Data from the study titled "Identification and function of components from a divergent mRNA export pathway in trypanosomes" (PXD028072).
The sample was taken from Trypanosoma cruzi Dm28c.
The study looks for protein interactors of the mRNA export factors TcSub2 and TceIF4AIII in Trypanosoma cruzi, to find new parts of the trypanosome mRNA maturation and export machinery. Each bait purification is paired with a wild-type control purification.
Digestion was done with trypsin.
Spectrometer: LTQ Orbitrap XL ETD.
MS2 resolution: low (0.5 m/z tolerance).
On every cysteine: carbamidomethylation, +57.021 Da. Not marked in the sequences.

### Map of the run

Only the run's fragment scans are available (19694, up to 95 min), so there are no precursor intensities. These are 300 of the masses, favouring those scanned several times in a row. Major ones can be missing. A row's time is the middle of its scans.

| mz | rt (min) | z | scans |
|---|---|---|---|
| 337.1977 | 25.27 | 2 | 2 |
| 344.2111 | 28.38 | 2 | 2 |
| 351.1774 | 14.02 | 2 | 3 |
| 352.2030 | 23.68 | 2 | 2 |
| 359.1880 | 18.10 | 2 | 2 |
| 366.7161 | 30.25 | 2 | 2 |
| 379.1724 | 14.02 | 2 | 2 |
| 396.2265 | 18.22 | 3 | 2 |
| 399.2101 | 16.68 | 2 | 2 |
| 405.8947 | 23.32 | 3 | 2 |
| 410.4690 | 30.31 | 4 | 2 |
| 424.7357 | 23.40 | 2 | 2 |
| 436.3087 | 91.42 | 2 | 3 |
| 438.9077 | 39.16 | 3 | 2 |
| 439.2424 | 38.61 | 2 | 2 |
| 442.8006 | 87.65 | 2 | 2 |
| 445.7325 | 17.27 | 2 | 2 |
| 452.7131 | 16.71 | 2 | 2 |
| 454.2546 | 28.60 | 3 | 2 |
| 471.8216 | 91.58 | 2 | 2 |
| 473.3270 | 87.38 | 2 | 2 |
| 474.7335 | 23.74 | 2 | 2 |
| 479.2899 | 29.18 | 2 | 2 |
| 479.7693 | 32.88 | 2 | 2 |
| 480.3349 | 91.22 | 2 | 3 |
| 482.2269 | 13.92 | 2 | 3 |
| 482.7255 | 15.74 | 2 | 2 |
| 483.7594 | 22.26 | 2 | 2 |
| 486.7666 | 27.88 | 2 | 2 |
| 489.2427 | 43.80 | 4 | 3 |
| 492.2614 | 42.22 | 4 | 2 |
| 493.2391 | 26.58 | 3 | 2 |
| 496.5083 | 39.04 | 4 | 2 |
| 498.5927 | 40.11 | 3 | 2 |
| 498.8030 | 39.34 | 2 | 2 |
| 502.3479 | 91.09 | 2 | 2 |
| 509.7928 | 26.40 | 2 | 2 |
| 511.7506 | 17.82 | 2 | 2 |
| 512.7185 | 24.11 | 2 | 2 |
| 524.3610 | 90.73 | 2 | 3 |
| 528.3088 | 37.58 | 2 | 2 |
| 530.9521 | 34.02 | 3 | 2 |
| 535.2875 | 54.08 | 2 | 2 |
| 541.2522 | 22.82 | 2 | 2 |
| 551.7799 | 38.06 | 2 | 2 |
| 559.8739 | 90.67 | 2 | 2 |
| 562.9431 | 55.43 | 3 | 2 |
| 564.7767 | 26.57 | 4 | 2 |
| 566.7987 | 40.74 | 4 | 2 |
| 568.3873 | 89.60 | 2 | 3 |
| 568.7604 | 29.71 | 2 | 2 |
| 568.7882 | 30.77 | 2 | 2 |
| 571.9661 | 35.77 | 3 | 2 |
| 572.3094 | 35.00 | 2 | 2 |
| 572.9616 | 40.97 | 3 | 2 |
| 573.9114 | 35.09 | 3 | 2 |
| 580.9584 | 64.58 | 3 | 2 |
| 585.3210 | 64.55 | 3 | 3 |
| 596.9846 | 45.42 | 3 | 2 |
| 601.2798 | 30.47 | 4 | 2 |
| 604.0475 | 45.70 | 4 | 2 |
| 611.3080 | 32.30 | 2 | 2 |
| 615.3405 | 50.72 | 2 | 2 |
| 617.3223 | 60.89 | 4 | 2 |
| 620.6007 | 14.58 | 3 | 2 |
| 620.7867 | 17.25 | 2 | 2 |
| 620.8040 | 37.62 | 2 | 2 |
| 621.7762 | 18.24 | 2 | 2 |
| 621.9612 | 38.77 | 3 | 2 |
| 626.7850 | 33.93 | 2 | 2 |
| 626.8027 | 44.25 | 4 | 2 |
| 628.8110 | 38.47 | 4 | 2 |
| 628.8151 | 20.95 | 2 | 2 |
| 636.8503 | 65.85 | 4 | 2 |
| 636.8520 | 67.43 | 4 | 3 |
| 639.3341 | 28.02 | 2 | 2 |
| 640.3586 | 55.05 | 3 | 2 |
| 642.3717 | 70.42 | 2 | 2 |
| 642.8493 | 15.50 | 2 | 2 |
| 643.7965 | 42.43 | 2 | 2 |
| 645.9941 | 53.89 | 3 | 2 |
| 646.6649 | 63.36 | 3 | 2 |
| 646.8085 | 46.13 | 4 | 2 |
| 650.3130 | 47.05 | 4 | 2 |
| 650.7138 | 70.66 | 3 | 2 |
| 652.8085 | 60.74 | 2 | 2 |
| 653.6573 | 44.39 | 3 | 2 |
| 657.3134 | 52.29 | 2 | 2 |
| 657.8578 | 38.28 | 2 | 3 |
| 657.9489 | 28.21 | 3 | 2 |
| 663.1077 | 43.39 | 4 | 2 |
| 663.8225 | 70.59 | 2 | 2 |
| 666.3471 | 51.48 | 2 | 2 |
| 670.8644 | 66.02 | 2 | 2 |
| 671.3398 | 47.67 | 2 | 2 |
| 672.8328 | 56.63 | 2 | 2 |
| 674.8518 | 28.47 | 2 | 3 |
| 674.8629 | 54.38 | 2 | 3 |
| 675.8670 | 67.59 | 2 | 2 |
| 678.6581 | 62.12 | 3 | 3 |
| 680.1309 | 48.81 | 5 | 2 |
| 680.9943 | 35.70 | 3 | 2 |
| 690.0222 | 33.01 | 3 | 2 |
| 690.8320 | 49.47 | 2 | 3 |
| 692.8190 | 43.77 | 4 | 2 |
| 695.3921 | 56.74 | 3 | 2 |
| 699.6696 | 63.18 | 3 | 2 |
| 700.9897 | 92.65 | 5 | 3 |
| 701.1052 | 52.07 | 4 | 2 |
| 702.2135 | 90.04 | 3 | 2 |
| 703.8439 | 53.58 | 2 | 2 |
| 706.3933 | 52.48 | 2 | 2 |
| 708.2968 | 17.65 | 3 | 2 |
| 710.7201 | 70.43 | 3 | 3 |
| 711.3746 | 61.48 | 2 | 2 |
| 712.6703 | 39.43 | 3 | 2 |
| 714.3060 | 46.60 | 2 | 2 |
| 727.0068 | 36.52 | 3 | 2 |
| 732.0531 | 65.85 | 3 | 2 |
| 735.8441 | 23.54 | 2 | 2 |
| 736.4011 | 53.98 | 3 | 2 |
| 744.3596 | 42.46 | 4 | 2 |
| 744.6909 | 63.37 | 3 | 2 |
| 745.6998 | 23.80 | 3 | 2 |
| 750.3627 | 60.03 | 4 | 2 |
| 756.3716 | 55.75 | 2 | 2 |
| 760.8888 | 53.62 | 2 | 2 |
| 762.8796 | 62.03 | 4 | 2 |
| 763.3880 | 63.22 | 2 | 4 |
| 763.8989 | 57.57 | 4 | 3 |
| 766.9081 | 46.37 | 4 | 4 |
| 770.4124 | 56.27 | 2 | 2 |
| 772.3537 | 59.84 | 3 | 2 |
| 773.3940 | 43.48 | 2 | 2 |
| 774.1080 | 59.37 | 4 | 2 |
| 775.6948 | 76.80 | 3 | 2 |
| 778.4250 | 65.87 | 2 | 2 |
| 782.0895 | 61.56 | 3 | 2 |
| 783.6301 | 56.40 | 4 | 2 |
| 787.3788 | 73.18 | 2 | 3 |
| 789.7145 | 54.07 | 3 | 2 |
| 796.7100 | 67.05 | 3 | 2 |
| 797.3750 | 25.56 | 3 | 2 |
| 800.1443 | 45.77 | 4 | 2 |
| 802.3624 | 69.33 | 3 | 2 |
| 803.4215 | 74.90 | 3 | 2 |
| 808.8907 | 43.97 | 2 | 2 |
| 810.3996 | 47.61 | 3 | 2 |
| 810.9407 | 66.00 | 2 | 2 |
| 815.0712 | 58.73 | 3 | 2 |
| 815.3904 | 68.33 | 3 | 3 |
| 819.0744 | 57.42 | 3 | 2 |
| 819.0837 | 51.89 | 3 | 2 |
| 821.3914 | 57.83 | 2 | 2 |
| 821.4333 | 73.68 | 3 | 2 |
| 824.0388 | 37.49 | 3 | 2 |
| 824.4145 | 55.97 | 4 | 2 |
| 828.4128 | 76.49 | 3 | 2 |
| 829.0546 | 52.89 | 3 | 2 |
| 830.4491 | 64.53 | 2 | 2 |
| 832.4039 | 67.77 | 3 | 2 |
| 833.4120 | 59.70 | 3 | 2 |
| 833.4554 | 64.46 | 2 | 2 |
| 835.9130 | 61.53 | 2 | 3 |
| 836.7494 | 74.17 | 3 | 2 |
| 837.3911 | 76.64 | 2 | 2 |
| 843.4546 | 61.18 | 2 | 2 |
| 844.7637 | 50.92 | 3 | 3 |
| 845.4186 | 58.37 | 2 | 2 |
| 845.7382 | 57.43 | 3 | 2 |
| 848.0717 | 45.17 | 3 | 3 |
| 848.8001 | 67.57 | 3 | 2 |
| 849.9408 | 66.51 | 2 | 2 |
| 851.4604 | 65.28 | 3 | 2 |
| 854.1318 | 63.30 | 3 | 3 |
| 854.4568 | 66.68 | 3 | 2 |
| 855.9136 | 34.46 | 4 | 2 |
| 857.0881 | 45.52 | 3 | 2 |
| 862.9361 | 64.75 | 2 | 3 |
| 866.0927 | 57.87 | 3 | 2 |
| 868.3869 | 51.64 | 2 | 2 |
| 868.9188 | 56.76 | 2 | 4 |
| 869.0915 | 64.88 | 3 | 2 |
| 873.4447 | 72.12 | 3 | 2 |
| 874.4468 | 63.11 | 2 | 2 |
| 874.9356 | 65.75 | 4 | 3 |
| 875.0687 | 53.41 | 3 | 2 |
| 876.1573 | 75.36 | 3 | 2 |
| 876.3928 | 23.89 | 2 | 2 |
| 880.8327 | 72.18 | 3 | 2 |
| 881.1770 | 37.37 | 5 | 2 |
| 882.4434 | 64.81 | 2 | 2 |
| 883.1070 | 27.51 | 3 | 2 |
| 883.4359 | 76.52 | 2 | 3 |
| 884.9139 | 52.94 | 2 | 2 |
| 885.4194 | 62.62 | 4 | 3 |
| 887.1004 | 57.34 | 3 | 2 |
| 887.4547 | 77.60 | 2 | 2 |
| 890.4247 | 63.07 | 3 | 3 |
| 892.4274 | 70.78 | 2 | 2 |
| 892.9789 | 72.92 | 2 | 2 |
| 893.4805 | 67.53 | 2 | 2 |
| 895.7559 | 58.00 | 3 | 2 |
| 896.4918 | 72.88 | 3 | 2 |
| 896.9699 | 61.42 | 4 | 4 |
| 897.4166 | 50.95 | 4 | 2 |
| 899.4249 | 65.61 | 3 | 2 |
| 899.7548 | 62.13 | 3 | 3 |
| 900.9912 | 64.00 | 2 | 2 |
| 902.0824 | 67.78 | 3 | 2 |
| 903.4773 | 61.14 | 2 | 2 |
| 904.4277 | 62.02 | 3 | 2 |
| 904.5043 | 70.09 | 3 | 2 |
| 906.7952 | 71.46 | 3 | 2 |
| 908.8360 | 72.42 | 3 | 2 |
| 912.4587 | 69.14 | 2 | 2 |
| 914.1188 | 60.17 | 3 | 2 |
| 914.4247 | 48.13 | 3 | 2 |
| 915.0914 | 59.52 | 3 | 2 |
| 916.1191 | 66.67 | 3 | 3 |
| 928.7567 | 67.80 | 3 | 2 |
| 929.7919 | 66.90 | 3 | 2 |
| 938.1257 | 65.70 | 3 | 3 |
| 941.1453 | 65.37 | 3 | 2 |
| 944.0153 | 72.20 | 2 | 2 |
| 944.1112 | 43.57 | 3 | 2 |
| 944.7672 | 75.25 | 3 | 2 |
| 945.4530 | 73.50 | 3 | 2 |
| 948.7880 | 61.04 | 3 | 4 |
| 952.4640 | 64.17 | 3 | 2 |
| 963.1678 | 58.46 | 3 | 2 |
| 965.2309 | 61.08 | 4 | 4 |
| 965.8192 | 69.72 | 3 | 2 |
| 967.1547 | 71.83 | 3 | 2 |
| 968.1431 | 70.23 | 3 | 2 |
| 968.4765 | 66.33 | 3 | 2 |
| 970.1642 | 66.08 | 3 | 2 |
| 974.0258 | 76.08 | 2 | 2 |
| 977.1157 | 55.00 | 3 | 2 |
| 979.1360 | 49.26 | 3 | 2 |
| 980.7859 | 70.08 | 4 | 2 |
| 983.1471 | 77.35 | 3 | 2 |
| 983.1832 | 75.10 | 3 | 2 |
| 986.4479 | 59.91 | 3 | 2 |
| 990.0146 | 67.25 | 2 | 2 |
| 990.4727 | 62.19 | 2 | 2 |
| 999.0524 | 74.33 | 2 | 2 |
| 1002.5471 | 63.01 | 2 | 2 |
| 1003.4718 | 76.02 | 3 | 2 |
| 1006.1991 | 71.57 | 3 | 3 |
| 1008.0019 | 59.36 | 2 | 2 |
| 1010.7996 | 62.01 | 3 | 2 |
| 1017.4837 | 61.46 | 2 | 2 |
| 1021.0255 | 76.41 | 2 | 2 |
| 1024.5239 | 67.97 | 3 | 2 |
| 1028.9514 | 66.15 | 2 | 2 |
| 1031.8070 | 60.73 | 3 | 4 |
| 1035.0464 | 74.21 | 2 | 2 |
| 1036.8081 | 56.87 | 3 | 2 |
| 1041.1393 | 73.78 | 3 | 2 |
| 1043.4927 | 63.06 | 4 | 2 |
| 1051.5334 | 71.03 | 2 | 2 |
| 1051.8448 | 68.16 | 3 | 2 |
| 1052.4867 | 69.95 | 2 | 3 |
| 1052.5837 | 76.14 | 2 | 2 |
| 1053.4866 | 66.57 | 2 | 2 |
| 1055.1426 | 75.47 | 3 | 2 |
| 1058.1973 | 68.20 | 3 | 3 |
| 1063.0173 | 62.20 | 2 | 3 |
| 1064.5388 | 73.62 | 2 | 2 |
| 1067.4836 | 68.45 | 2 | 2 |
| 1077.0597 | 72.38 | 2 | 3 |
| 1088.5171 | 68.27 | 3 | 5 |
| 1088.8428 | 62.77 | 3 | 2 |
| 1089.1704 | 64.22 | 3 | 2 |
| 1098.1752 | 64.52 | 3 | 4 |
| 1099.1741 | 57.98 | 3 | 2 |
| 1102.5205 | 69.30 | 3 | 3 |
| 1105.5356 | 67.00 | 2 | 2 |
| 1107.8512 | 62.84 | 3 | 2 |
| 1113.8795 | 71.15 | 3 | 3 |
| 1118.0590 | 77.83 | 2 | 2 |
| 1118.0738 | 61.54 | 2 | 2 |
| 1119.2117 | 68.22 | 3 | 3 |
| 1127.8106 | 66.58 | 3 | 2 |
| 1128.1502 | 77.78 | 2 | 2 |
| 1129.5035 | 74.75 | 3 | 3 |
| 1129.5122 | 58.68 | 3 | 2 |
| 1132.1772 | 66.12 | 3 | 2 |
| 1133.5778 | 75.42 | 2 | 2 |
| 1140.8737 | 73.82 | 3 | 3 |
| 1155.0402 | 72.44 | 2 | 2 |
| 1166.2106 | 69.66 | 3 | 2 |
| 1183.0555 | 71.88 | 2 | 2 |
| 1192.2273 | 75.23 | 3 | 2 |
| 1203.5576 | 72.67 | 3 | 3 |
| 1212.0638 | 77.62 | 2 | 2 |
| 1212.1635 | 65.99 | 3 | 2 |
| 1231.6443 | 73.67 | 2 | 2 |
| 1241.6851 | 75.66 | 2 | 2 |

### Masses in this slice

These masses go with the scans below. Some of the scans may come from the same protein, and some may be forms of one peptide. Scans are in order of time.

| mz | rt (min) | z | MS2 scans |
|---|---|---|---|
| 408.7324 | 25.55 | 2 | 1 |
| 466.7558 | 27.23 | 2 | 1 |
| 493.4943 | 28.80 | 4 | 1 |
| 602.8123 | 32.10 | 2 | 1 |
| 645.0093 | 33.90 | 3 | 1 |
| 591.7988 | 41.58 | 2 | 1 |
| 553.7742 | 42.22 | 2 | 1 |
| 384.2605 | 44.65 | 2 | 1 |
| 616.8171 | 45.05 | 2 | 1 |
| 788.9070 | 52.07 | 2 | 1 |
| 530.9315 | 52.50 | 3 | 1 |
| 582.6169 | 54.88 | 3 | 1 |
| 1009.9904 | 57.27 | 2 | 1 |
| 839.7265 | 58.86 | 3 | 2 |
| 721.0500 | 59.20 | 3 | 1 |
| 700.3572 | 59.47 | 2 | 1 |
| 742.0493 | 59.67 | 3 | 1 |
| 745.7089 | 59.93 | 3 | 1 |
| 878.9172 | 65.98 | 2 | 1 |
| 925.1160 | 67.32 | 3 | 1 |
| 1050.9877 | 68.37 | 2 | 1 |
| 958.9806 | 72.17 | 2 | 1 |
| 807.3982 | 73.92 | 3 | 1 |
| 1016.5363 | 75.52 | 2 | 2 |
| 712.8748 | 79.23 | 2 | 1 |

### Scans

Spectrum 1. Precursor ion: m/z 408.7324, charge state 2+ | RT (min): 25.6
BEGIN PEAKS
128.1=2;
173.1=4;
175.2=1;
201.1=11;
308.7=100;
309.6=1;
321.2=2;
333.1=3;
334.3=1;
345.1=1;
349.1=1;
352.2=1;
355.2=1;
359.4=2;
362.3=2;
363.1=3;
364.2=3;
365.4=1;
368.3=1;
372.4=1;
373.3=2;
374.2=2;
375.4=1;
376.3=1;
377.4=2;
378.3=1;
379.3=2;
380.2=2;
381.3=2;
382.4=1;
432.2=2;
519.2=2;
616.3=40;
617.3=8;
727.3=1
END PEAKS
Peak identities:
y3 +ASR	333.1
y6 +PSV	616.3
y6(2+)	308.7
b2 +VT	201.1
a2	173.1
y6 isotope	617.3
Possible peptides:
* VTPSVASR, probability 99%
Protein: Putative 60S ribosomal protein L12 (C3747_1g62, A0A2V2XPH2)

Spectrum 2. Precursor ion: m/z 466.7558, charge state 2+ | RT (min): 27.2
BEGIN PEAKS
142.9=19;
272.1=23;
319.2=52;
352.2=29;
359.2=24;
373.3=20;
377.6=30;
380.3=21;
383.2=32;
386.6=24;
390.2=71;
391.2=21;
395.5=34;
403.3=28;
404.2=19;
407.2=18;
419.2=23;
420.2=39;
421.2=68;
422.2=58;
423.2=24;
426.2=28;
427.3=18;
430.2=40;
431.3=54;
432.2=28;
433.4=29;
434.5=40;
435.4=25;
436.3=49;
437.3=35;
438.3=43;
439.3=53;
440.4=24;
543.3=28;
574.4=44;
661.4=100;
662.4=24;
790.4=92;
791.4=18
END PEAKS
Peak identities:
y3 +TAK	319.2
y4 +A	390.2
y6 +LA	574.4
y7 +S	661.4
y8 +E	790.4
y9(2+) +A	431.3
b2 +AA	142.9
b3 +E	272.1
b4 +S	359.2
b6 +LA	543.3
y4-NH3	373.3
y4 isotope	391.2
y7 isotope	662.4
y8 isotope	791.4
Possible peptides:
* AAESLAATAK, probability 99%
Protein: Fatty acyl CoA synthetase 2 (TCDM_06206, V5BLJ2)

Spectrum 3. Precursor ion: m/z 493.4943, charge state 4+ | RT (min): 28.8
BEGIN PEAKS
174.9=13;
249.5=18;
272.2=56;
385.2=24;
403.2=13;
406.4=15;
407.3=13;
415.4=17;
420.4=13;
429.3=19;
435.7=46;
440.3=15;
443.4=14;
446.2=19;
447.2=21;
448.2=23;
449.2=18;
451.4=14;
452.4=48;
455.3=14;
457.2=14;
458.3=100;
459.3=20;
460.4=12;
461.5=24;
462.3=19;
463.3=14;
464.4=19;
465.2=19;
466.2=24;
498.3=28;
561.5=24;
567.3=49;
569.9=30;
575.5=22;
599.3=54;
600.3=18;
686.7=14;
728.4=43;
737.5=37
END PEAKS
Peak identities:
y2 +PR	272.2
y4 +PE	498.3
b3 +LRD	385.2
b6 +VDE	728.4
b7(2+) +Y	446.2
b12(2+)	737.5
b14(3+) +PE	567.3
b4-H2O	466.2
b9-H2O(2+)	569.9
y11(3+) or b11(3+)	458.3
y5 or b5	599.3
y11(2+) or b11(2+)	686.7
Possible peptides:
* LRDVDEYKHTDTPEPR, probability 99%
Protein: Fatty acyl CoA synthetase 2 (TCDM_06206, V5BLJ2)

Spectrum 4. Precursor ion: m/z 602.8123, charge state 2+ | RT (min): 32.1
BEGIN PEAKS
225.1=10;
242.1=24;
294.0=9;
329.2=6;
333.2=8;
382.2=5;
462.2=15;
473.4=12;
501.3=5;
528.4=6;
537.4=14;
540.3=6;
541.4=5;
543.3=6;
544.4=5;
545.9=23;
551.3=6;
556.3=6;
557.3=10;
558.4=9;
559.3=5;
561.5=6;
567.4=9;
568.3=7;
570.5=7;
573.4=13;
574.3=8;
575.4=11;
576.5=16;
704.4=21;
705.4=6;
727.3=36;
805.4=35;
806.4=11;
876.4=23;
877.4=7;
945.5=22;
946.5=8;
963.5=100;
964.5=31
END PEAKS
Peak identities:
y3 +SAR	333.2
y4 +E	462.2
y6 +IE	704.4
y7 +T	805.4
y8 +A	876.4
y9 +S	963.5
b2 +LQ	242.1
b3 +S	329.2
b5 +AT	501.3
y9-H2O	945.5
y10-H2O(2+)	537.4
b2-NH3	225.1
b4-H2O	382.2
y6 isotope	705.4
y7 isotope	806.4
y8 isotope	877.4
y9 isotope	964.5
Possible peptides:
* LQSATIEESAR, probability 99%
Protein: Eukaryotic translation initiation factor 5 (TCDM_04053, V5DIM8)

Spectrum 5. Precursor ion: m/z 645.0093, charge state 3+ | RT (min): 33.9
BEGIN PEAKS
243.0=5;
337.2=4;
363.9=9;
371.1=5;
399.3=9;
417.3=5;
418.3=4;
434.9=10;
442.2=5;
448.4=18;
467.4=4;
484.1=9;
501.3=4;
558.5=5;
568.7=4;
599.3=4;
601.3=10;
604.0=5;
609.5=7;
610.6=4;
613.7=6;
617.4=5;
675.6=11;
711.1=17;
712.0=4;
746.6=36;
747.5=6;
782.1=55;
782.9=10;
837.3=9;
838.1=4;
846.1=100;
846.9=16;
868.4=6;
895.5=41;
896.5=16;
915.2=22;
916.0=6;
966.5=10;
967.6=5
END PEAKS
Peak identities:
y4	501.3
y8	895.5
y8(2+)	448.4
y9 +A	966.5
y14(2+)	675.6
y15(2+) +A	711.1
y16(2+) +A	746.6
y17(2+) +A	782.1
y18(2+) +Q	846.1
b2 +NQ	243.0
b3 +Q	371.1
b4 +A	442.2
b8(2+)	363.9
b9(2+) +A	399.3
b10 +A	868.4
b10(2+)	434.9
y9(2+) or b11(2+)	484.1
y19-H2O(3+) or y19-NH3(3+)	601.3
y8 isotope	896.5
Possible peptides:
* NQQAAAAAAAVAPPAEPEKK, probability 99%
Protein: Eukaryotic translation initiation factor 5 (TCDM_04053, V5DIM8)

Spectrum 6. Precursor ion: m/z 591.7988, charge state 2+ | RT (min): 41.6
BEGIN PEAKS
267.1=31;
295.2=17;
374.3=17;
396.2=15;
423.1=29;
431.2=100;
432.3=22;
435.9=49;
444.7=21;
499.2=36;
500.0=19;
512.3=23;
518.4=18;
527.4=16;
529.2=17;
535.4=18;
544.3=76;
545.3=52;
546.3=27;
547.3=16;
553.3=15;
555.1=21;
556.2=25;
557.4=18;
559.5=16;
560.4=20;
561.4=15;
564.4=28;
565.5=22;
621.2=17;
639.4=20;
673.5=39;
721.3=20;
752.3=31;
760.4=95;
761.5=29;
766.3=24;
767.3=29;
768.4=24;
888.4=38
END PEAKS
Peak identities:
y3 +AQR	374.3
y4 +G	431.2
y5 +I	544.3
y6 +E	673.5
y7 +S	760.4
y8 +Q	888.4
y9(2+) +F	518.4
b2 +FF	295.2
b3 +Q	423.1
b5 +SE	639.4
b6 +I	752.3
b5-H2O	621.2
a2	267.1
y4 isotope	432.3
y7 isotope	761.5
Possible peptides:
* FFQSEIGAQR, probability 99%
Protein: Eukaryotic translation initiation factor 5 (TCDM_04053, V5DIM8)

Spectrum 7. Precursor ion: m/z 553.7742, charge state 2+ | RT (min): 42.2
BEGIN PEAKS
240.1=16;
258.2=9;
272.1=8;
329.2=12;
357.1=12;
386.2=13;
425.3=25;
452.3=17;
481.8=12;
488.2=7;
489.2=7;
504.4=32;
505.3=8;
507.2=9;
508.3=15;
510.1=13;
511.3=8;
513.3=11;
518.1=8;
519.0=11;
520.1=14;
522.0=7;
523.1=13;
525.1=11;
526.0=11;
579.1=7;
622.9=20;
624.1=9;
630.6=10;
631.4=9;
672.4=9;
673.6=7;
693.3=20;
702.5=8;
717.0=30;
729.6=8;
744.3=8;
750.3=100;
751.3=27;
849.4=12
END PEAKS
Peak identities:
y2 +PR	272.1
y3 +N	386.2
y5 +FC	693.3
y6 +G	750.3
y7 +V	849.4
y7(2+)	425.3
y8(2+) +L	481.8
y9(2+) +S	525.1
b3 +GSL	258.2
b4 +V	357.1
b3-H2O	240.1
a4	329.2
y6 isotope	751.3
Possible peptides:
* GSLVGFCNPR, probability 99%
Protein: Fatty acyl CoA synthetase 2 (TCDM_06206, V5BLJ2)

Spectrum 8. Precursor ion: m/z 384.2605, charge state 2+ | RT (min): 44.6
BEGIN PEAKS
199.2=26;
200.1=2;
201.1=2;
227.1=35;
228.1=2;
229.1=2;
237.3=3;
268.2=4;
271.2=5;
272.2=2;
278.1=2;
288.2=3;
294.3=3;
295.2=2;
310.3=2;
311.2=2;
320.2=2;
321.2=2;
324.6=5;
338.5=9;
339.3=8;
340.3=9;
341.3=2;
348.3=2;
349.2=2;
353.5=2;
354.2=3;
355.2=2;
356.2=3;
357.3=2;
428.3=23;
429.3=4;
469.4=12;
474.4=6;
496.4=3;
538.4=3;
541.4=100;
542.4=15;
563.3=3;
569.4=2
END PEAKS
Peak identities:
y2 +PR	272.2
y4 +GV	428.3
y5 +I	541.4
b2 +II	227.1
b3 +I	340.3
b5 +GV	496.4
y3-NH3	354.2
a2	199.2
y4 isotope	429.3
y5 isotope	542.4
Possible peptides:
* IIIGVPR, probability 85%
Protein: Fatty acyl CoA synthetase 2 (TCDM_06206, V5BLJ2)

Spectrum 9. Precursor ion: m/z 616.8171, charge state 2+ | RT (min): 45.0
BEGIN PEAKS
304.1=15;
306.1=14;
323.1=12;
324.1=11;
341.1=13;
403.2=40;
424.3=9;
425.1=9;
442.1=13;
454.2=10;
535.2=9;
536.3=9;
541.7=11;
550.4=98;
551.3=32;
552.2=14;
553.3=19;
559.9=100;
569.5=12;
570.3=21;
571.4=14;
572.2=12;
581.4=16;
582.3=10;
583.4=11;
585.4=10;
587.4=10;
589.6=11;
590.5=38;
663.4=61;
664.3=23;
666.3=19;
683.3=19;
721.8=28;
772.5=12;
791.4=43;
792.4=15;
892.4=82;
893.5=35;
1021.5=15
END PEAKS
Peak identities:
y2 +ER	304.1
y3 +V	403.2
y4 +F	550.4
y5 +L	663.4
y6 +Q	791.4
y7 +T	892.4
y8 +E	1021.5
y9(2+) +P	559.9
b3 +NPE	341.1
b4 +T	442.1
b5 +Q	570.3
b6 +L	683.3
b3-H2O	323.1
b4-NH3	425.1
b6-NH3	666.3
y4 isotope	551.3
y5 isotope	664.3
y6 isotope	792.4
y7 isotope	893.5
Possible peptides:
* NPETQLFVER, probability 99%
Protein: Eukaryotic translation initiation factor 5 (TCDM_04053, V5DIM8)

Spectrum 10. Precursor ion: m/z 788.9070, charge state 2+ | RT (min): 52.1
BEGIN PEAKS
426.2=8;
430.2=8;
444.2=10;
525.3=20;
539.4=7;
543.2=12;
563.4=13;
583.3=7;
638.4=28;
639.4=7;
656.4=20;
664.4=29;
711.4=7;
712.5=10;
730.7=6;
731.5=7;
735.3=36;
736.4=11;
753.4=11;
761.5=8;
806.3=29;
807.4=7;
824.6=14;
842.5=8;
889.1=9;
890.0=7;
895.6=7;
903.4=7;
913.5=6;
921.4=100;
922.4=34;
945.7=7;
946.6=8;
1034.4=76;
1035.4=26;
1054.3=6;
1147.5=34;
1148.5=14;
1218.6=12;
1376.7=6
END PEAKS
Peak identities:
y5	563.4
y6 +T	664.4
y7 +A	735.3
y8 +A	806.3
y9 +D	921.4
y10 +L	1034.4
y11 +L	1147.5
y12 +A	1218.6
y14 +GT	1376.7
b6	543.2
b7 +L	656.4
b9 +DA	842.5
b10 +A	913.5
y9-H2O	903.4
b6-H2O	525.3
b7-H2O	638.4
b8-H2O	753.4
b9-H2O	824.6
b10-H2O	895.6
b7-H2O isotope	639.4
y7 isotope	736.4
y8 isotope	807.4
y9 isotope	922.4
y10 isotope	1035.4
y11 isotope	1148.5
Possible peptides:
* VTGTALLDAATDEATK, probability 99%
Protein: Eukaryotic translation initiation factor 5 (TCDM_04053, V5DIM8)

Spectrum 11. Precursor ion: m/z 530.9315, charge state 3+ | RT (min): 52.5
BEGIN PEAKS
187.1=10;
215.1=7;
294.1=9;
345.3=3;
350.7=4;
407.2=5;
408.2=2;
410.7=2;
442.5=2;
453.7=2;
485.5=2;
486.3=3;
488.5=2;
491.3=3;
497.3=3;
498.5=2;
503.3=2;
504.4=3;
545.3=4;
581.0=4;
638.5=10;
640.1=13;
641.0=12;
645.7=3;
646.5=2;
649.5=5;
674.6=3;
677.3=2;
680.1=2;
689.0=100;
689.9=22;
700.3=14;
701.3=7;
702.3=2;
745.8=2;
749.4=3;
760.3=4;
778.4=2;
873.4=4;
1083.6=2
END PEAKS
Peak identities:
y2 +FK	294.1
y6	700.3
y6(2+)	350.7
y7(2+) +I	407.2
y10(2+) +EFA	581.0
y11(2+) +D	638.5
y12(2+) +T	689.0
b2 +TL	215.1
b7	778.4
b12(2+)	649.5
b7-H2O	760.3
b8-H2O	873.4
b12-H2O(2+)	640.1
a2	187.1
y6 isotope	701.3
Possible peptides:
* TLTDEFAIPHGDFK, probability 99%
Protein: Fatty acyl CoA synthetase 2 (TCDM_06206, V5BLJ2)

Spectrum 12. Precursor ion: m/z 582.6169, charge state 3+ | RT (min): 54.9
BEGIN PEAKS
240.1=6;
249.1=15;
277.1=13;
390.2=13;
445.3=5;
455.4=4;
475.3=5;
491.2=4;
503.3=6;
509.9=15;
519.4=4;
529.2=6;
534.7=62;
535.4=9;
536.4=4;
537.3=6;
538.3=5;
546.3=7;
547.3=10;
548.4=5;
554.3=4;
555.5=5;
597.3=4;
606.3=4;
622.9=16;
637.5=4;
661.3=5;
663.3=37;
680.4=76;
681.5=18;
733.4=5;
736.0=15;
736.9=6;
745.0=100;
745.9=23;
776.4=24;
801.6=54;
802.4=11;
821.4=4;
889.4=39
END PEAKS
Peak identities:
y5	661.3
y8(2+) +NNE	509.9
y10(2+) +LL	622.9
y11(2+) +D	680.4
y12(2+) +E	745.0
y13(2+) +L	801.6
b3-H2O	240.1
b6-H2O	597.3
y13(3+) or b10-H2O(2+)	534.7
b13(2+) or y12-H2O(2+)	736.0
Possible peptides:
* GSLEDLLNNETFHEK, probability 98%
Protein: Fatty acyl CoA synthetase 2 (TCDM_06206, V5BLJ2)

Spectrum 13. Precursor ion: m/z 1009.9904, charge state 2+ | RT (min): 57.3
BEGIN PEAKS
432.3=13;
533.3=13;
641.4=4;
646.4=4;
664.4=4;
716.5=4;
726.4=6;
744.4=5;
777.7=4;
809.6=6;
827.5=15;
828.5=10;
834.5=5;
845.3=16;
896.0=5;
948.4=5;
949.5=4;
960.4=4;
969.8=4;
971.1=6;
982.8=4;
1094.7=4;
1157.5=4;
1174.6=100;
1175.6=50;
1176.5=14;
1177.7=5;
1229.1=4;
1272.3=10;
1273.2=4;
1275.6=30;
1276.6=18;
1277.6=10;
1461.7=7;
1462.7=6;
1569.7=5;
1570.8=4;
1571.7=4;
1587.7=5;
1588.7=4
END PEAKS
Peak identities:
y4	432.3
y5 +T	533.3
y6 +M	664.4
y8 +GL	834.5
y9 +N	948.4
y11 +PE	1174.6
y12 +T	1275.6
y13 +W	1461.7
y17(2+)	960.4
b6	744.4
b7 +T	845.3
b14	1587.7
y6-H2O	646.4
b6-H2O	726.4
b7-H2O	827.5
b14-H2O	1569.7
a6	716.5
b7-H2O isotope	828.5
y9 isotope	949.5
y11 isotope	1175.6
y12 isotope	1276.6
y13 isotope	1462.7
b14 isotope	1588.7
Possible peptides:
* VLTDEWTPENGLMTPTSK, probability 99%
Protein: Fatty acyl CoA synthetase 2 (TCDM_06206, V5BLJ2)

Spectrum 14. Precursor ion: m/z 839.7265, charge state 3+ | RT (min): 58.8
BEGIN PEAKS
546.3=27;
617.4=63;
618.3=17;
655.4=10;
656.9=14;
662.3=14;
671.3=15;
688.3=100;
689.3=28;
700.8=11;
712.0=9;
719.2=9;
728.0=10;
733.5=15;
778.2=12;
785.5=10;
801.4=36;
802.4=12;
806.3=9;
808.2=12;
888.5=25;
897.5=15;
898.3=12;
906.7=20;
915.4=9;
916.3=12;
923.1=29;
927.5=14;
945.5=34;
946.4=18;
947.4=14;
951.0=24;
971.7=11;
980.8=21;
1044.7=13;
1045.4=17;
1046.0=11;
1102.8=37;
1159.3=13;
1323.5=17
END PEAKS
Peak identities:
y5	546.3
y6 +A	617.4
y7 +A	688.3
y8 +I	801.4
y9 +S	888.5
y10 +G	945.5
y15(2+)	728.0
y18(2+) +GWF	923.1
y19(2+) +D	980.8
y21(2+) +DE	1102.8
y22(2+) +L	1159.3
b8	916.3
b17(2+)	915.4
b18(2+) +A	951.0
y10-H2O	927.5
b9-H2O or y20(2+)	1045.4
y6 isotope	618.3
y7 isotope	689.3
y8 isotope	802.4
y10 isotope	946.4
Possible peptides:
* EALDEDGWFHTGDVGSIAANGSLR, probability 99%
Protein: Fatty acyl CoA synthetase 2 (TCDM_06206, V5BLJ2)

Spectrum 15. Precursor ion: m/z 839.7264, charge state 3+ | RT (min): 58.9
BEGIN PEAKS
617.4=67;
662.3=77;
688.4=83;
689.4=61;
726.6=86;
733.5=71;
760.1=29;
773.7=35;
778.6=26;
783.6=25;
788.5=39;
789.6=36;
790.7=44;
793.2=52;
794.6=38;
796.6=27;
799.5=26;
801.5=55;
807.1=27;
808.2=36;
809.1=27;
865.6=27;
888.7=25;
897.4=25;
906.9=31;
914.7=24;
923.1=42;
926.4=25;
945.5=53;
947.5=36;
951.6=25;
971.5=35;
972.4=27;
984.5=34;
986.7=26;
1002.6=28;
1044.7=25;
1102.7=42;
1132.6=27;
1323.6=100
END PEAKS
Same precursor as scan 14 and at about the same time. Recurring here: that scan's y6, y7, y8, y9, y10, y18(2+) and y21(2+).
Peak identities:
y6	617.4
y7 +A	688.4
y8 +I	801.5
y9 +S	888.7
y10 +G	945.5
y11 +V	1044.7
y18(2+)	923.1
y21(2+) +DED	1102.7
b19(2+)	986.7
Possible peptides:
* EALDEDGWFHTGDVGSIAANGSLR, probability 90%
Protein: Fatty acyl CoA synthetase 2 (TCDM_06206, V5BLJ2)

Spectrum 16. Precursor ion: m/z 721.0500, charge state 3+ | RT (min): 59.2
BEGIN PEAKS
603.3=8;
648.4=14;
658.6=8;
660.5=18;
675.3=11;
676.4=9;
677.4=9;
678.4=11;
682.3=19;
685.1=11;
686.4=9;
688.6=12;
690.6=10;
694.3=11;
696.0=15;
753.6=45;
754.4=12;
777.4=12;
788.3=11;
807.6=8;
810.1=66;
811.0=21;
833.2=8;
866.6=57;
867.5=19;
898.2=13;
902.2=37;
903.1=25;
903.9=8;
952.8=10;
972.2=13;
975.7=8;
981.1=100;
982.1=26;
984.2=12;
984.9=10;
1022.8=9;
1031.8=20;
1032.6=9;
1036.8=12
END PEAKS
Peak identities:
y5	603.3
y9	1032.6
y12(2+) +ATD	660.5
y13(2+) +A	696.0
y14(2+) +D	753.6
y15(2+) +L	810.1
y16(2+) +L	866.6
y17(2+) +A	902.2
y18(2+) +T	952.8
y19(2+) +G	981.1
y20(2+) +T	1031.8
Possible peptides:
* VTGTALLDAATDEATKSDLLR, probability 99%
Protein: Eukaryotic translation initiation factor 5 (TCDM_04053, V5DIM8)

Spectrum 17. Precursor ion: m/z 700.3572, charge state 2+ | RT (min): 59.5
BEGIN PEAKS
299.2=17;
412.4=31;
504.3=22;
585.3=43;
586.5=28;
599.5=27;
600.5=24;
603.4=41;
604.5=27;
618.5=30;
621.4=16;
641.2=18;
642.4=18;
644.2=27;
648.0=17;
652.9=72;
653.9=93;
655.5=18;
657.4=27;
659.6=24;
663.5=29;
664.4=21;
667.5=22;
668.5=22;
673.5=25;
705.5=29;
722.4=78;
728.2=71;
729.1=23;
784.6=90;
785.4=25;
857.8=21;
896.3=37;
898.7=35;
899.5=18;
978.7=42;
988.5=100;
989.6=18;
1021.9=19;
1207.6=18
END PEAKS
Peak identities:
y10	988.5
b3 +ANL	299.2
b4 +L	412.4
b7 +PNV	722.4
b7-NH3	705.5
b12-H2O	1207.6
y10 isotope	989.6
Possible peptides:
* ANLLPNVTEDASVG, probability 40%
Protein: sphingolipid 4-desaturase (TCDM_07159, V5DBA3), if the peptide is right

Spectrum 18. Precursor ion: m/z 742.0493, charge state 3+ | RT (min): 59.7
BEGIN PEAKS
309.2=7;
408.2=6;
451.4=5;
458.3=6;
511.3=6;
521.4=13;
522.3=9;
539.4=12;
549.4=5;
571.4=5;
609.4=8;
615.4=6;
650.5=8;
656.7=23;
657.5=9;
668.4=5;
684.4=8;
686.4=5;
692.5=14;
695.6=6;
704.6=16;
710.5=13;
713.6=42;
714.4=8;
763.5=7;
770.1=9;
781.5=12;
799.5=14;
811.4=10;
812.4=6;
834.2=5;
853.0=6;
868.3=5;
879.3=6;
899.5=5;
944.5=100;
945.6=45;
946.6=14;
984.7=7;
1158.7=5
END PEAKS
Peak identities:
y3 +IYR	451.4
y4 +A	522.3
y5 +S	609.4
y6 +T	710.5
y7 +T	811.4
y9(2+) +TE	521.4
y13(2+)	713.6
y14(2+) +L	770.1
b6	686.4
b7 +L	799.5
y13-H2O(2+)	704.6
b6-H2O	668.4
b7-H2O	781.5
y7 isotope	812.4
Possible peptides:
* EQLTLTLPGTETETTSAIYR, probability 90%
Protein: Fatty acyl CoA synthetase 2 (TCDM_06206, V5BLJ2)

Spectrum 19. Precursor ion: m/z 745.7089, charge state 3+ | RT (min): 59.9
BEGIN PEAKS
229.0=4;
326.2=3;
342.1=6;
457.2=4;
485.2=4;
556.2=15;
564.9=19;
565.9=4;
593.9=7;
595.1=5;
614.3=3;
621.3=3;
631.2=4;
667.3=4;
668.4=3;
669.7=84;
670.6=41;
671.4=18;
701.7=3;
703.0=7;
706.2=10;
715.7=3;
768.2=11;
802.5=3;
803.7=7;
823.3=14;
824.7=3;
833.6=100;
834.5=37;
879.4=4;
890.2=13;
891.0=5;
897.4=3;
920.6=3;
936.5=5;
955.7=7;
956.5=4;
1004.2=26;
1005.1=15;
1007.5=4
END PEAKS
Peak identities:
y4	614.3
y8(2+)	564.9
y13(2+)	833.6
y13(3+)	556.2
y14(2+) +I	890.2
y15(2+) +M	955.7
y16(2+) +P	1004.2
y16(3+)	669.7
b2 +[+42.0106]-SV	229.0
b3 +P	326.2
b4 +M	457.2
b6 +IP	667.3
Possible peptides:
* [+42.0106]-SVPMIPIDPDKRDDLYYR, probability 90%
Protein: Eukaryotic translation initiation factor 5 (TCDM_04053, V5DIM8)

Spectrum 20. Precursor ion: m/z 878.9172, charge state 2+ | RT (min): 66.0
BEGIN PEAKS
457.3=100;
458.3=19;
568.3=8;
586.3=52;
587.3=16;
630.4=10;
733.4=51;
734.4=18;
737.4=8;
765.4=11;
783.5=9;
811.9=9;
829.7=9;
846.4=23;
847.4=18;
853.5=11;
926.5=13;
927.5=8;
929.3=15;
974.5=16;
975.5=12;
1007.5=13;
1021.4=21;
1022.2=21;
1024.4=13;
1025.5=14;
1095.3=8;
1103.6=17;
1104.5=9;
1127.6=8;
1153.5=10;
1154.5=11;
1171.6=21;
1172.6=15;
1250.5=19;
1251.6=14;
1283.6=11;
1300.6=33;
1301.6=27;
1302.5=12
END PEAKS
Peak identities:
y4	457.3
y5 +E	586.3
y6 +F	733.4
y7 +L	846.4
y8 +Q	974.5
y9 +E	1103.6
y10 +F	1250.5
b9	1024.4
b10 +F	1171.6
b11 +E	1300.6
y5-H2O	568.3
b7-H2O	765.4
b9-NH3	1007.5
b10-H2O	1153.5
b10-NH3	1154.5
b11-NH3	1283.6
y4 isotope	458.3
y5 isotope	587.3
y6 isotope	734.4
y8 isotope	975.5
y9 isotope	1104.5
b10 isotope	1172.6
y10 isotope	1251.6
b11 isotope	1301.6
Possible peptides:
* SSNAFFEQLFEPQGR, probability 99%
Protein: sphingolipid 4-desaturase (TCDM_07159, V5DBA3)

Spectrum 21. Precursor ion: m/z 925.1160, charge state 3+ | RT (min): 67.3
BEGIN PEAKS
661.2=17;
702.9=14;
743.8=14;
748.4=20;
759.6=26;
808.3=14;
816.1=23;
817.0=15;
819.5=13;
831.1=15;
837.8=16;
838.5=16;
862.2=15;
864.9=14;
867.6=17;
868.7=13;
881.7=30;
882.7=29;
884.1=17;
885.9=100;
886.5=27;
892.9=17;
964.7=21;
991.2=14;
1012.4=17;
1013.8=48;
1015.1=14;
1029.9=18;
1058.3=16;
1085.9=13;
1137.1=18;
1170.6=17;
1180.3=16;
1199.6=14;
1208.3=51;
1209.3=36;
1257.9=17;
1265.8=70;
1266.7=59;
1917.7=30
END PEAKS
Peak identities:
y7	661.2
y8 +S	748.4
y10 +YT	1012.4
b8	862.2
b13(2+)	702.9
b14(2+) +L	759.6
b15(2+) +I	816.1
b16(2+) +M	881.7
b20(2+)	1085.9
b23(2+) +TSG	1208.3
b24(2+) +D	1265.8
b22-H2O(2+)	1170.6
b18(2+) or y19(2+)	1013.8
Possible peptides:
* HAINIPTDNDIEALIMYTSGTSGDPK, probability 90%
Protein: Fatty acyl CoA synthetase 2 (TCDM_06206, V5BLJ2)

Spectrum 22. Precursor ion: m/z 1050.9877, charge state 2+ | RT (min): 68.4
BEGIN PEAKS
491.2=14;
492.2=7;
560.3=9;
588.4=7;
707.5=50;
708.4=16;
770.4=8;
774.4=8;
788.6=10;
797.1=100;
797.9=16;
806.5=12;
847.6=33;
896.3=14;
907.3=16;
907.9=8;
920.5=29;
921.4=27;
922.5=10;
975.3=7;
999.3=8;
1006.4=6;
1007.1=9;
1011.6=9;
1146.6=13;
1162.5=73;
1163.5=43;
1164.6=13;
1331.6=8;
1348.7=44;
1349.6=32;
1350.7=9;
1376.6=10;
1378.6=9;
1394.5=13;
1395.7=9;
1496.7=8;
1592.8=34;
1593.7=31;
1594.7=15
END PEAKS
Peak identities:
y5	560.3
y6 +F	707.5
y7 +V	806.5
y8 +N	920.5
y10 +NQ	1162.5
y11 +W	1348.7
y13 +PF	1592.8
y13(2+)	797.1
y14(2+) +T	847.6
b11	1394.5
y11-NH3	1331.6
b4-H2O	491.2
b5-H2O	588.4
b11-H2O	1376.6
y6 isotope	708.4
y10 isotope	1163.5
y11 isotope	1349.6
b11 isotope	1395.7
y13 isotope	1593.7
Possible peptides:
* EYDTPFWNQNVFNDALK, probability 99%
Protein: Fatty acyl CoA synthetase 2 (TCDM_06206, V5BLJ2)

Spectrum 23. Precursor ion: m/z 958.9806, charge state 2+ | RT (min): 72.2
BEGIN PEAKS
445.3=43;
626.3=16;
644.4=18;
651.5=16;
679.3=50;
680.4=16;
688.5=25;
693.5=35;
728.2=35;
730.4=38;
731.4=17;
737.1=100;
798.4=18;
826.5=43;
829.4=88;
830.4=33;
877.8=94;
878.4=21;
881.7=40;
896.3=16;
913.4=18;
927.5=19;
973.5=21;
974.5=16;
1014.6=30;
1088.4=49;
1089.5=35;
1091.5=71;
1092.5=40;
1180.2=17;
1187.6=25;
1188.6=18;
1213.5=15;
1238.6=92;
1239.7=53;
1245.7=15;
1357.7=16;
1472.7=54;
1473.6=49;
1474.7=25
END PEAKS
Peak identities:
y4	445.3
y7 +GID	730.4
y8 +V	829.4
y10 +FD	1091.5
y11 +F	1238.6
y12(2+) +H	688.5
b6	679.3
b7 +F	826.5
b8 +F	973.5
b9 +D	1088.4
b10 +V	1187.6
y9-NH3	927.5
a7	798.4
y13(2+) or b13(2+)	737.1
b12 or y12-H2O	1357.7
y13 or b13	1472.7
b6 isotope	680.4
y7 isotope	731.4
y8 isotope	830.4
b8 isotope	974.5
b9 isotope	1089.5
y10 isotope	1092.5
b10 isotope	1188.6
y11 isotope	1239.7
Possible peptides:
* [-17.0265]-QYGLPHFFDVGIDGQIK, probability 99%
Protein: Uncharacterized protein (C3747_9g276, A0A2V2XFL0)

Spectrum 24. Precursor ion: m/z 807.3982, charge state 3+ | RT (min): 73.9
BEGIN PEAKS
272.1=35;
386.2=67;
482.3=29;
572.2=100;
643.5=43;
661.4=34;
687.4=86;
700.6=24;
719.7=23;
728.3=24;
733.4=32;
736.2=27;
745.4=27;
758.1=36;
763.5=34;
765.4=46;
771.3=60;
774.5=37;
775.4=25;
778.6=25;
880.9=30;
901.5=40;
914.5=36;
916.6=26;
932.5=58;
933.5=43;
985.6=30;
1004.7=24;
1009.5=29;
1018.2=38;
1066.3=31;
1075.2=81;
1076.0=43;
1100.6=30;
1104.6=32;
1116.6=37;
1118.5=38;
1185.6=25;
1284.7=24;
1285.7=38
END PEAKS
Peak identities:
y2 +PR	272.1
y3 +N	386.2
y5 +GE	572.2
y6 +D	687.4
y8 +TI	901.5
y10 +GC	1118.5
y17(2+)	880.9
b6	661.4
b7 +L	774.5
b9 +GT	932.5
b11 +AL	1116.6
b20(2+)	1018.2
b21(2+) +N	1075.2
y10-H2O	1100.6
y13-H2O(2+)	700.6
b9-H2O	914.5
b12-H2O	1185.6
b13-H2O	1284.7
y14-H2O(2+) or y14-NH3(2+)	736.2
b9 isotope	933.5
Possible peptides:
* SVVM[+15.9949]EVLGTALSVGCTIDGENPR, probability 90%
Protein: Putative 60S ribosomal protein L12 (C3747_1g62, A0A2V2XPH2)

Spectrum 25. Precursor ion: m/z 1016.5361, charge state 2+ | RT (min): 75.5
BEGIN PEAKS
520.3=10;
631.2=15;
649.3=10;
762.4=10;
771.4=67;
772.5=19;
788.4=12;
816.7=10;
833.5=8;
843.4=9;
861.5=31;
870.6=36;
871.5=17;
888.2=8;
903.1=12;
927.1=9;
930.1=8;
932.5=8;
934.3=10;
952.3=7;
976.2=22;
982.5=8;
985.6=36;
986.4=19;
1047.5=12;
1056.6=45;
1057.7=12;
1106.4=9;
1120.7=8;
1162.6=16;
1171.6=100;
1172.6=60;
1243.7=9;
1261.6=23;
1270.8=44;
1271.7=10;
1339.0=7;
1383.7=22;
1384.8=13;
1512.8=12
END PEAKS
Peak identities:
y7	771.4
y8 +V	870.6
y9 +D	985.6
y10 +A	1056.6
y11 +D	1171.6
y12 +V	1270.8
y13 +L	1383.7
y14 +E	1512.8
b4	520.3
b5 +E	649.3
b6 +L	762.4
b7 +V	861.5
b9 +DA	1047.5
b10 +D	1162.6
b11 +V	1261.6
b7-H2O	843.4
a7	833.5
y7 isotope	772.5
y8 isotope	871.5
y9 isotope	986.4
y10 isotope	1057.7
y11 isotope	1172.6
y12 isotope	1271.7
y13 isotope	1384.8
Possible peptides:
* YLGWELVDADVPTLLEAK, probability 90%
Protein: sphingolipid 4-desaturase (TCDM_07159, V5DBA3)

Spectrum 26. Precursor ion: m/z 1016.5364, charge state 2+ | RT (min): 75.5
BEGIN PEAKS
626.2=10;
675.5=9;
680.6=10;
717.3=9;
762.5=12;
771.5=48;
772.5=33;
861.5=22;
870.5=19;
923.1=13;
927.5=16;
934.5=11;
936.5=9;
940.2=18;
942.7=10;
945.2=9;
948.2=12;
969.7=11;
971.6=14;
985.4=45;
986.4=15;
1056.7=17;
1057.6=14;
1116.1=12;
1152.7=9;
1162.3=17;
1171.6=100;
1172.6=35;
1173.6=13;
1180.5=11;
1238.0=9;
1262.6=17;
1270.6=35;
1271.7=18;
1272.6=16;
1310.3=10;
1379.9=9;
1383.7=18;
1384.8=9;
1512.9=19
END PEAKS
The same precursor as scan 25 and at about the same time. Recurring here: that scan's y7, y8, y9, y10, y11, y12, y13 and y14.
Peak identities:
y7	771.5
y8 +V	870.5
y9 +D	985.4
y10 +A	1056.7
y11 +D	1171.6
y12 +V	1270.6
y13 +L	1383.7
y14 +E	1512.9
b6	762.5
b7 +V	861.5
b10 +DAD	1162.3
y9 isotope	986.4
y10 isotope	1057.6
y11 isotope	1172.6
y12 isotope	1271.7
y13 isotope	1384.8
Possible peptides:
* YLGWELVDADVPTLLEAK, probability 99%
Protein: sphingolipid 4-desaturase (TCDM_07159, V5DBA3)

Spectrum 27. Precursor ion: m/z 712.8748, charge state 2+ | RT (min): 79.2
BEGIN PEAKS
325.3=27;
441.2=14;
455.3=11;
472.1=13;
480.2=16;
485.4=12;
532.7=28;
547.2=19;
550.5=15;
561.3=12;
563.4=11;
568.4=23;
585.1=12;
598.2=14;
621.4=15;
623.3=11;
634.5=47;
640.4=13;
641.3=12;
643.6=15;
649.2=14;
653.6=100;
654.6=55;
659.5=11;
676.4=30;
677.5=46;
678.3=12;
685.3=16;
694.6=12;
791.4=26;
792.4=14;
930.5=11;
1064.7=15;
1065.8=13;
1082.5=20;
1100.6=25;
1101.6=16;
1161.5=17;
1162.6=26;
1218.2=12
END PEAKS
Peak identities:
y7	791.4
y10 +PLV	1100.6
b4	325.3
b7 +PLV	634.5
b11	1161.5
y10-H2O	1082.5
y7 isotope	792.4
y10 isotope	1101.6
Possible peptides:
* [-17.0265]-QAAAPLVEWLVGST, probability 90%
Protein: Eukaryotic translation initiation factor 5 (TCDM_04053, V5DIM8)

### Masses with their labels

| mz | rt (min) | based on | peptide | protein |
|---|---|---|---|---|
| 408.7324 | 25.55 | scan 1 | VTPSVASR | Putative 60S ribosomal protein L12 (A0A2V2XPH2) |
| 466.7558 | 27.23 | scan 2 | AAESLAATAK | Fatty acyl CoA synthetase 2 (V5BLJ2) |
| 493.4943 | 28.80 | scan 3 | LRDVDEYKHTDTPEPR | Fatty acyl CoA synthetase 2 (V5BLJ2) |
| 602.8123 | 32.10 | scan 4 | LQSATIEESAR | Eukaryotic translation initiation factor 5 (V5DIM8) |
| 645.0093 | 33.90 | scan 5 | NQQAAAAAAAVAPPAEPEKK | Eukaryotic translation initiation factor 5 (V5DIM8) |
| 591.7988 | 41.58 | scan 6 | FFQSEIGAQR | Eukaryotic translation initiation factor 5 (V5DIM8) |
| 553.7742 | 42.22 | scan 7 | GSLVGFCNPR | Fatty acyl CoA synthetase 2 (V5BLJ2) |
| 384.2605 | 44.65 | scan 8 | IIIGVPR | Fatty acyl CoA synthetase 2 (V5BLJ2) |
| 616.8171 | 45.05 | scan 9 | NPETQLFVER | Eukaryotic translation initiation factor 5 (V5DIM8) |
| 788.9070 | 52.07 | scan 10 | VTGTALLDAATDEATK | Eukaryotic translation initiation factor 5 (V5DIM8) |
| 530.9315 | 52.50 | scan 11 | TLTDEFAIPHGDFK | Fatty acyl CoA synthetase 2 (V5BLJ2) |
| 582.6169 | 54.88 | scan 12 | GSLEDLLNNETFHEK | Fatty acyl CoA synthetase 2 (V5BLJ2) |
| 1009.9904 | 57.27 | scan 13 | VLTDEWTPENGLMTPTSK | Fatty acyl CoA synthetase 2 (V5BLJ2) |
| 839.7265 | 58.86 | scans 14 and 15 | EALDEDGWFHTGDVGSIAANGSLR | Fatty acyl CoA synthetase 2 (V5BLJ2) |
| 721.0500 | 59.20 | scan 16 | VTGTALLDAATDEATKSDLLR | Eukaryotic translation initiation factor 5 (V5DIM8) |
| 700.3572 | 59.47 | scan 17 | ANLLPNVTEDASVG (only a guess) | sphingolipid 4-desaturase (V5DBA3), if the peptide is right |
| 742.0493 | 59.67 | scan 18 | EQLTLTLPGTETETTSAIYR | Fatty acyl CoA synthetase 2 (V5BLJ2) |
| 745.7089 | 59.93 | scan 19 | [+42.0106]-SVPMIPIDPDKRDDLYYR | Eukaryotic translation initiation factor 5 (V5DIM8) |
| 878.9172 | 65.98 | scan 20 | SSNAFFEQLFEPQGR | sphingolipid 4-desaturase (V5DBA3) |
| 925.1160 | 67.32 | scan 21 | HAINIPTDNDIEALIMYTSGTSGDPK | Fatty acyl CoA synthetase 2 (V5BLJ2) |
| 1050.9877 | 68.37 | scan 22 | EYDTPFWNQNVFNDALK | Fatty acyl CoA synthetase 2 (V5BLJ2) |
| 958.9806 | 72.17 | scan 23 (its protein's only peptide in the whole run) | [-17.0265]-QYGLPHFFDVGIDGQIK | Uncharacterized protein (A0A2V2XFL0) (rests on one peptide) |
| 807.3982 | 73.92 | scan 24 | SVVM[+15.9949]EVLGTALSVGCTIDGENPR | Putative 60S ribosomal protein L12 (A0A2V2XPH2) |
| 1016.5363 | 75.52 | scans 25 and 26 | YLGWELVDADVPTLLEAK | sphingolipid 4-desaturase (V5DBA3) |
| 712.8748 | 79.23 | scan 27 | [-17.0265]-QAAAPLVEWLVGST | Eukaryotic translation initiation factor 5 (V5DIM8) |

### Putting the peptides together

- Scans 1 and 24: 2 peptides of Putative 60S ribosomal protein L12 (C3747_1g62, A0A2V2XPH2). These scans cover residues 73-80 and 127-149 of its 164 residues.
- Scans 2, 3, 7, 8, 11, 12, 13, 14, 15, 18, 21 and 22: 11 peptides of Fatty acyl CoA synthetase 2 (TCDM_06206, V5BLJ2). These scans cover residues 28-47, 250-275, 330-353, 359-365, 403-419, 489-504, 527-550, 620-644 and 659-676 of its 698 residues.
- Scans 4, 5, 6, 9, 10, 16, 19 and 27: 8 peptides of Eukaryotic translation initiation factor 5 (TCDM_04053, V5DIM8). These scans cover residues 2-19, 60-69, 108-117, 176-195, 277-297, 302-312 and 364-377 of its 377 residues.
- Scans 20, 25 and 26: 2 peptides of sphingolipid 4-desaturase (TCDM_07159, V5DBA3). These scans cover residues 4-18 and 144-161 of its 347 residues. Scan 17 may belong here too.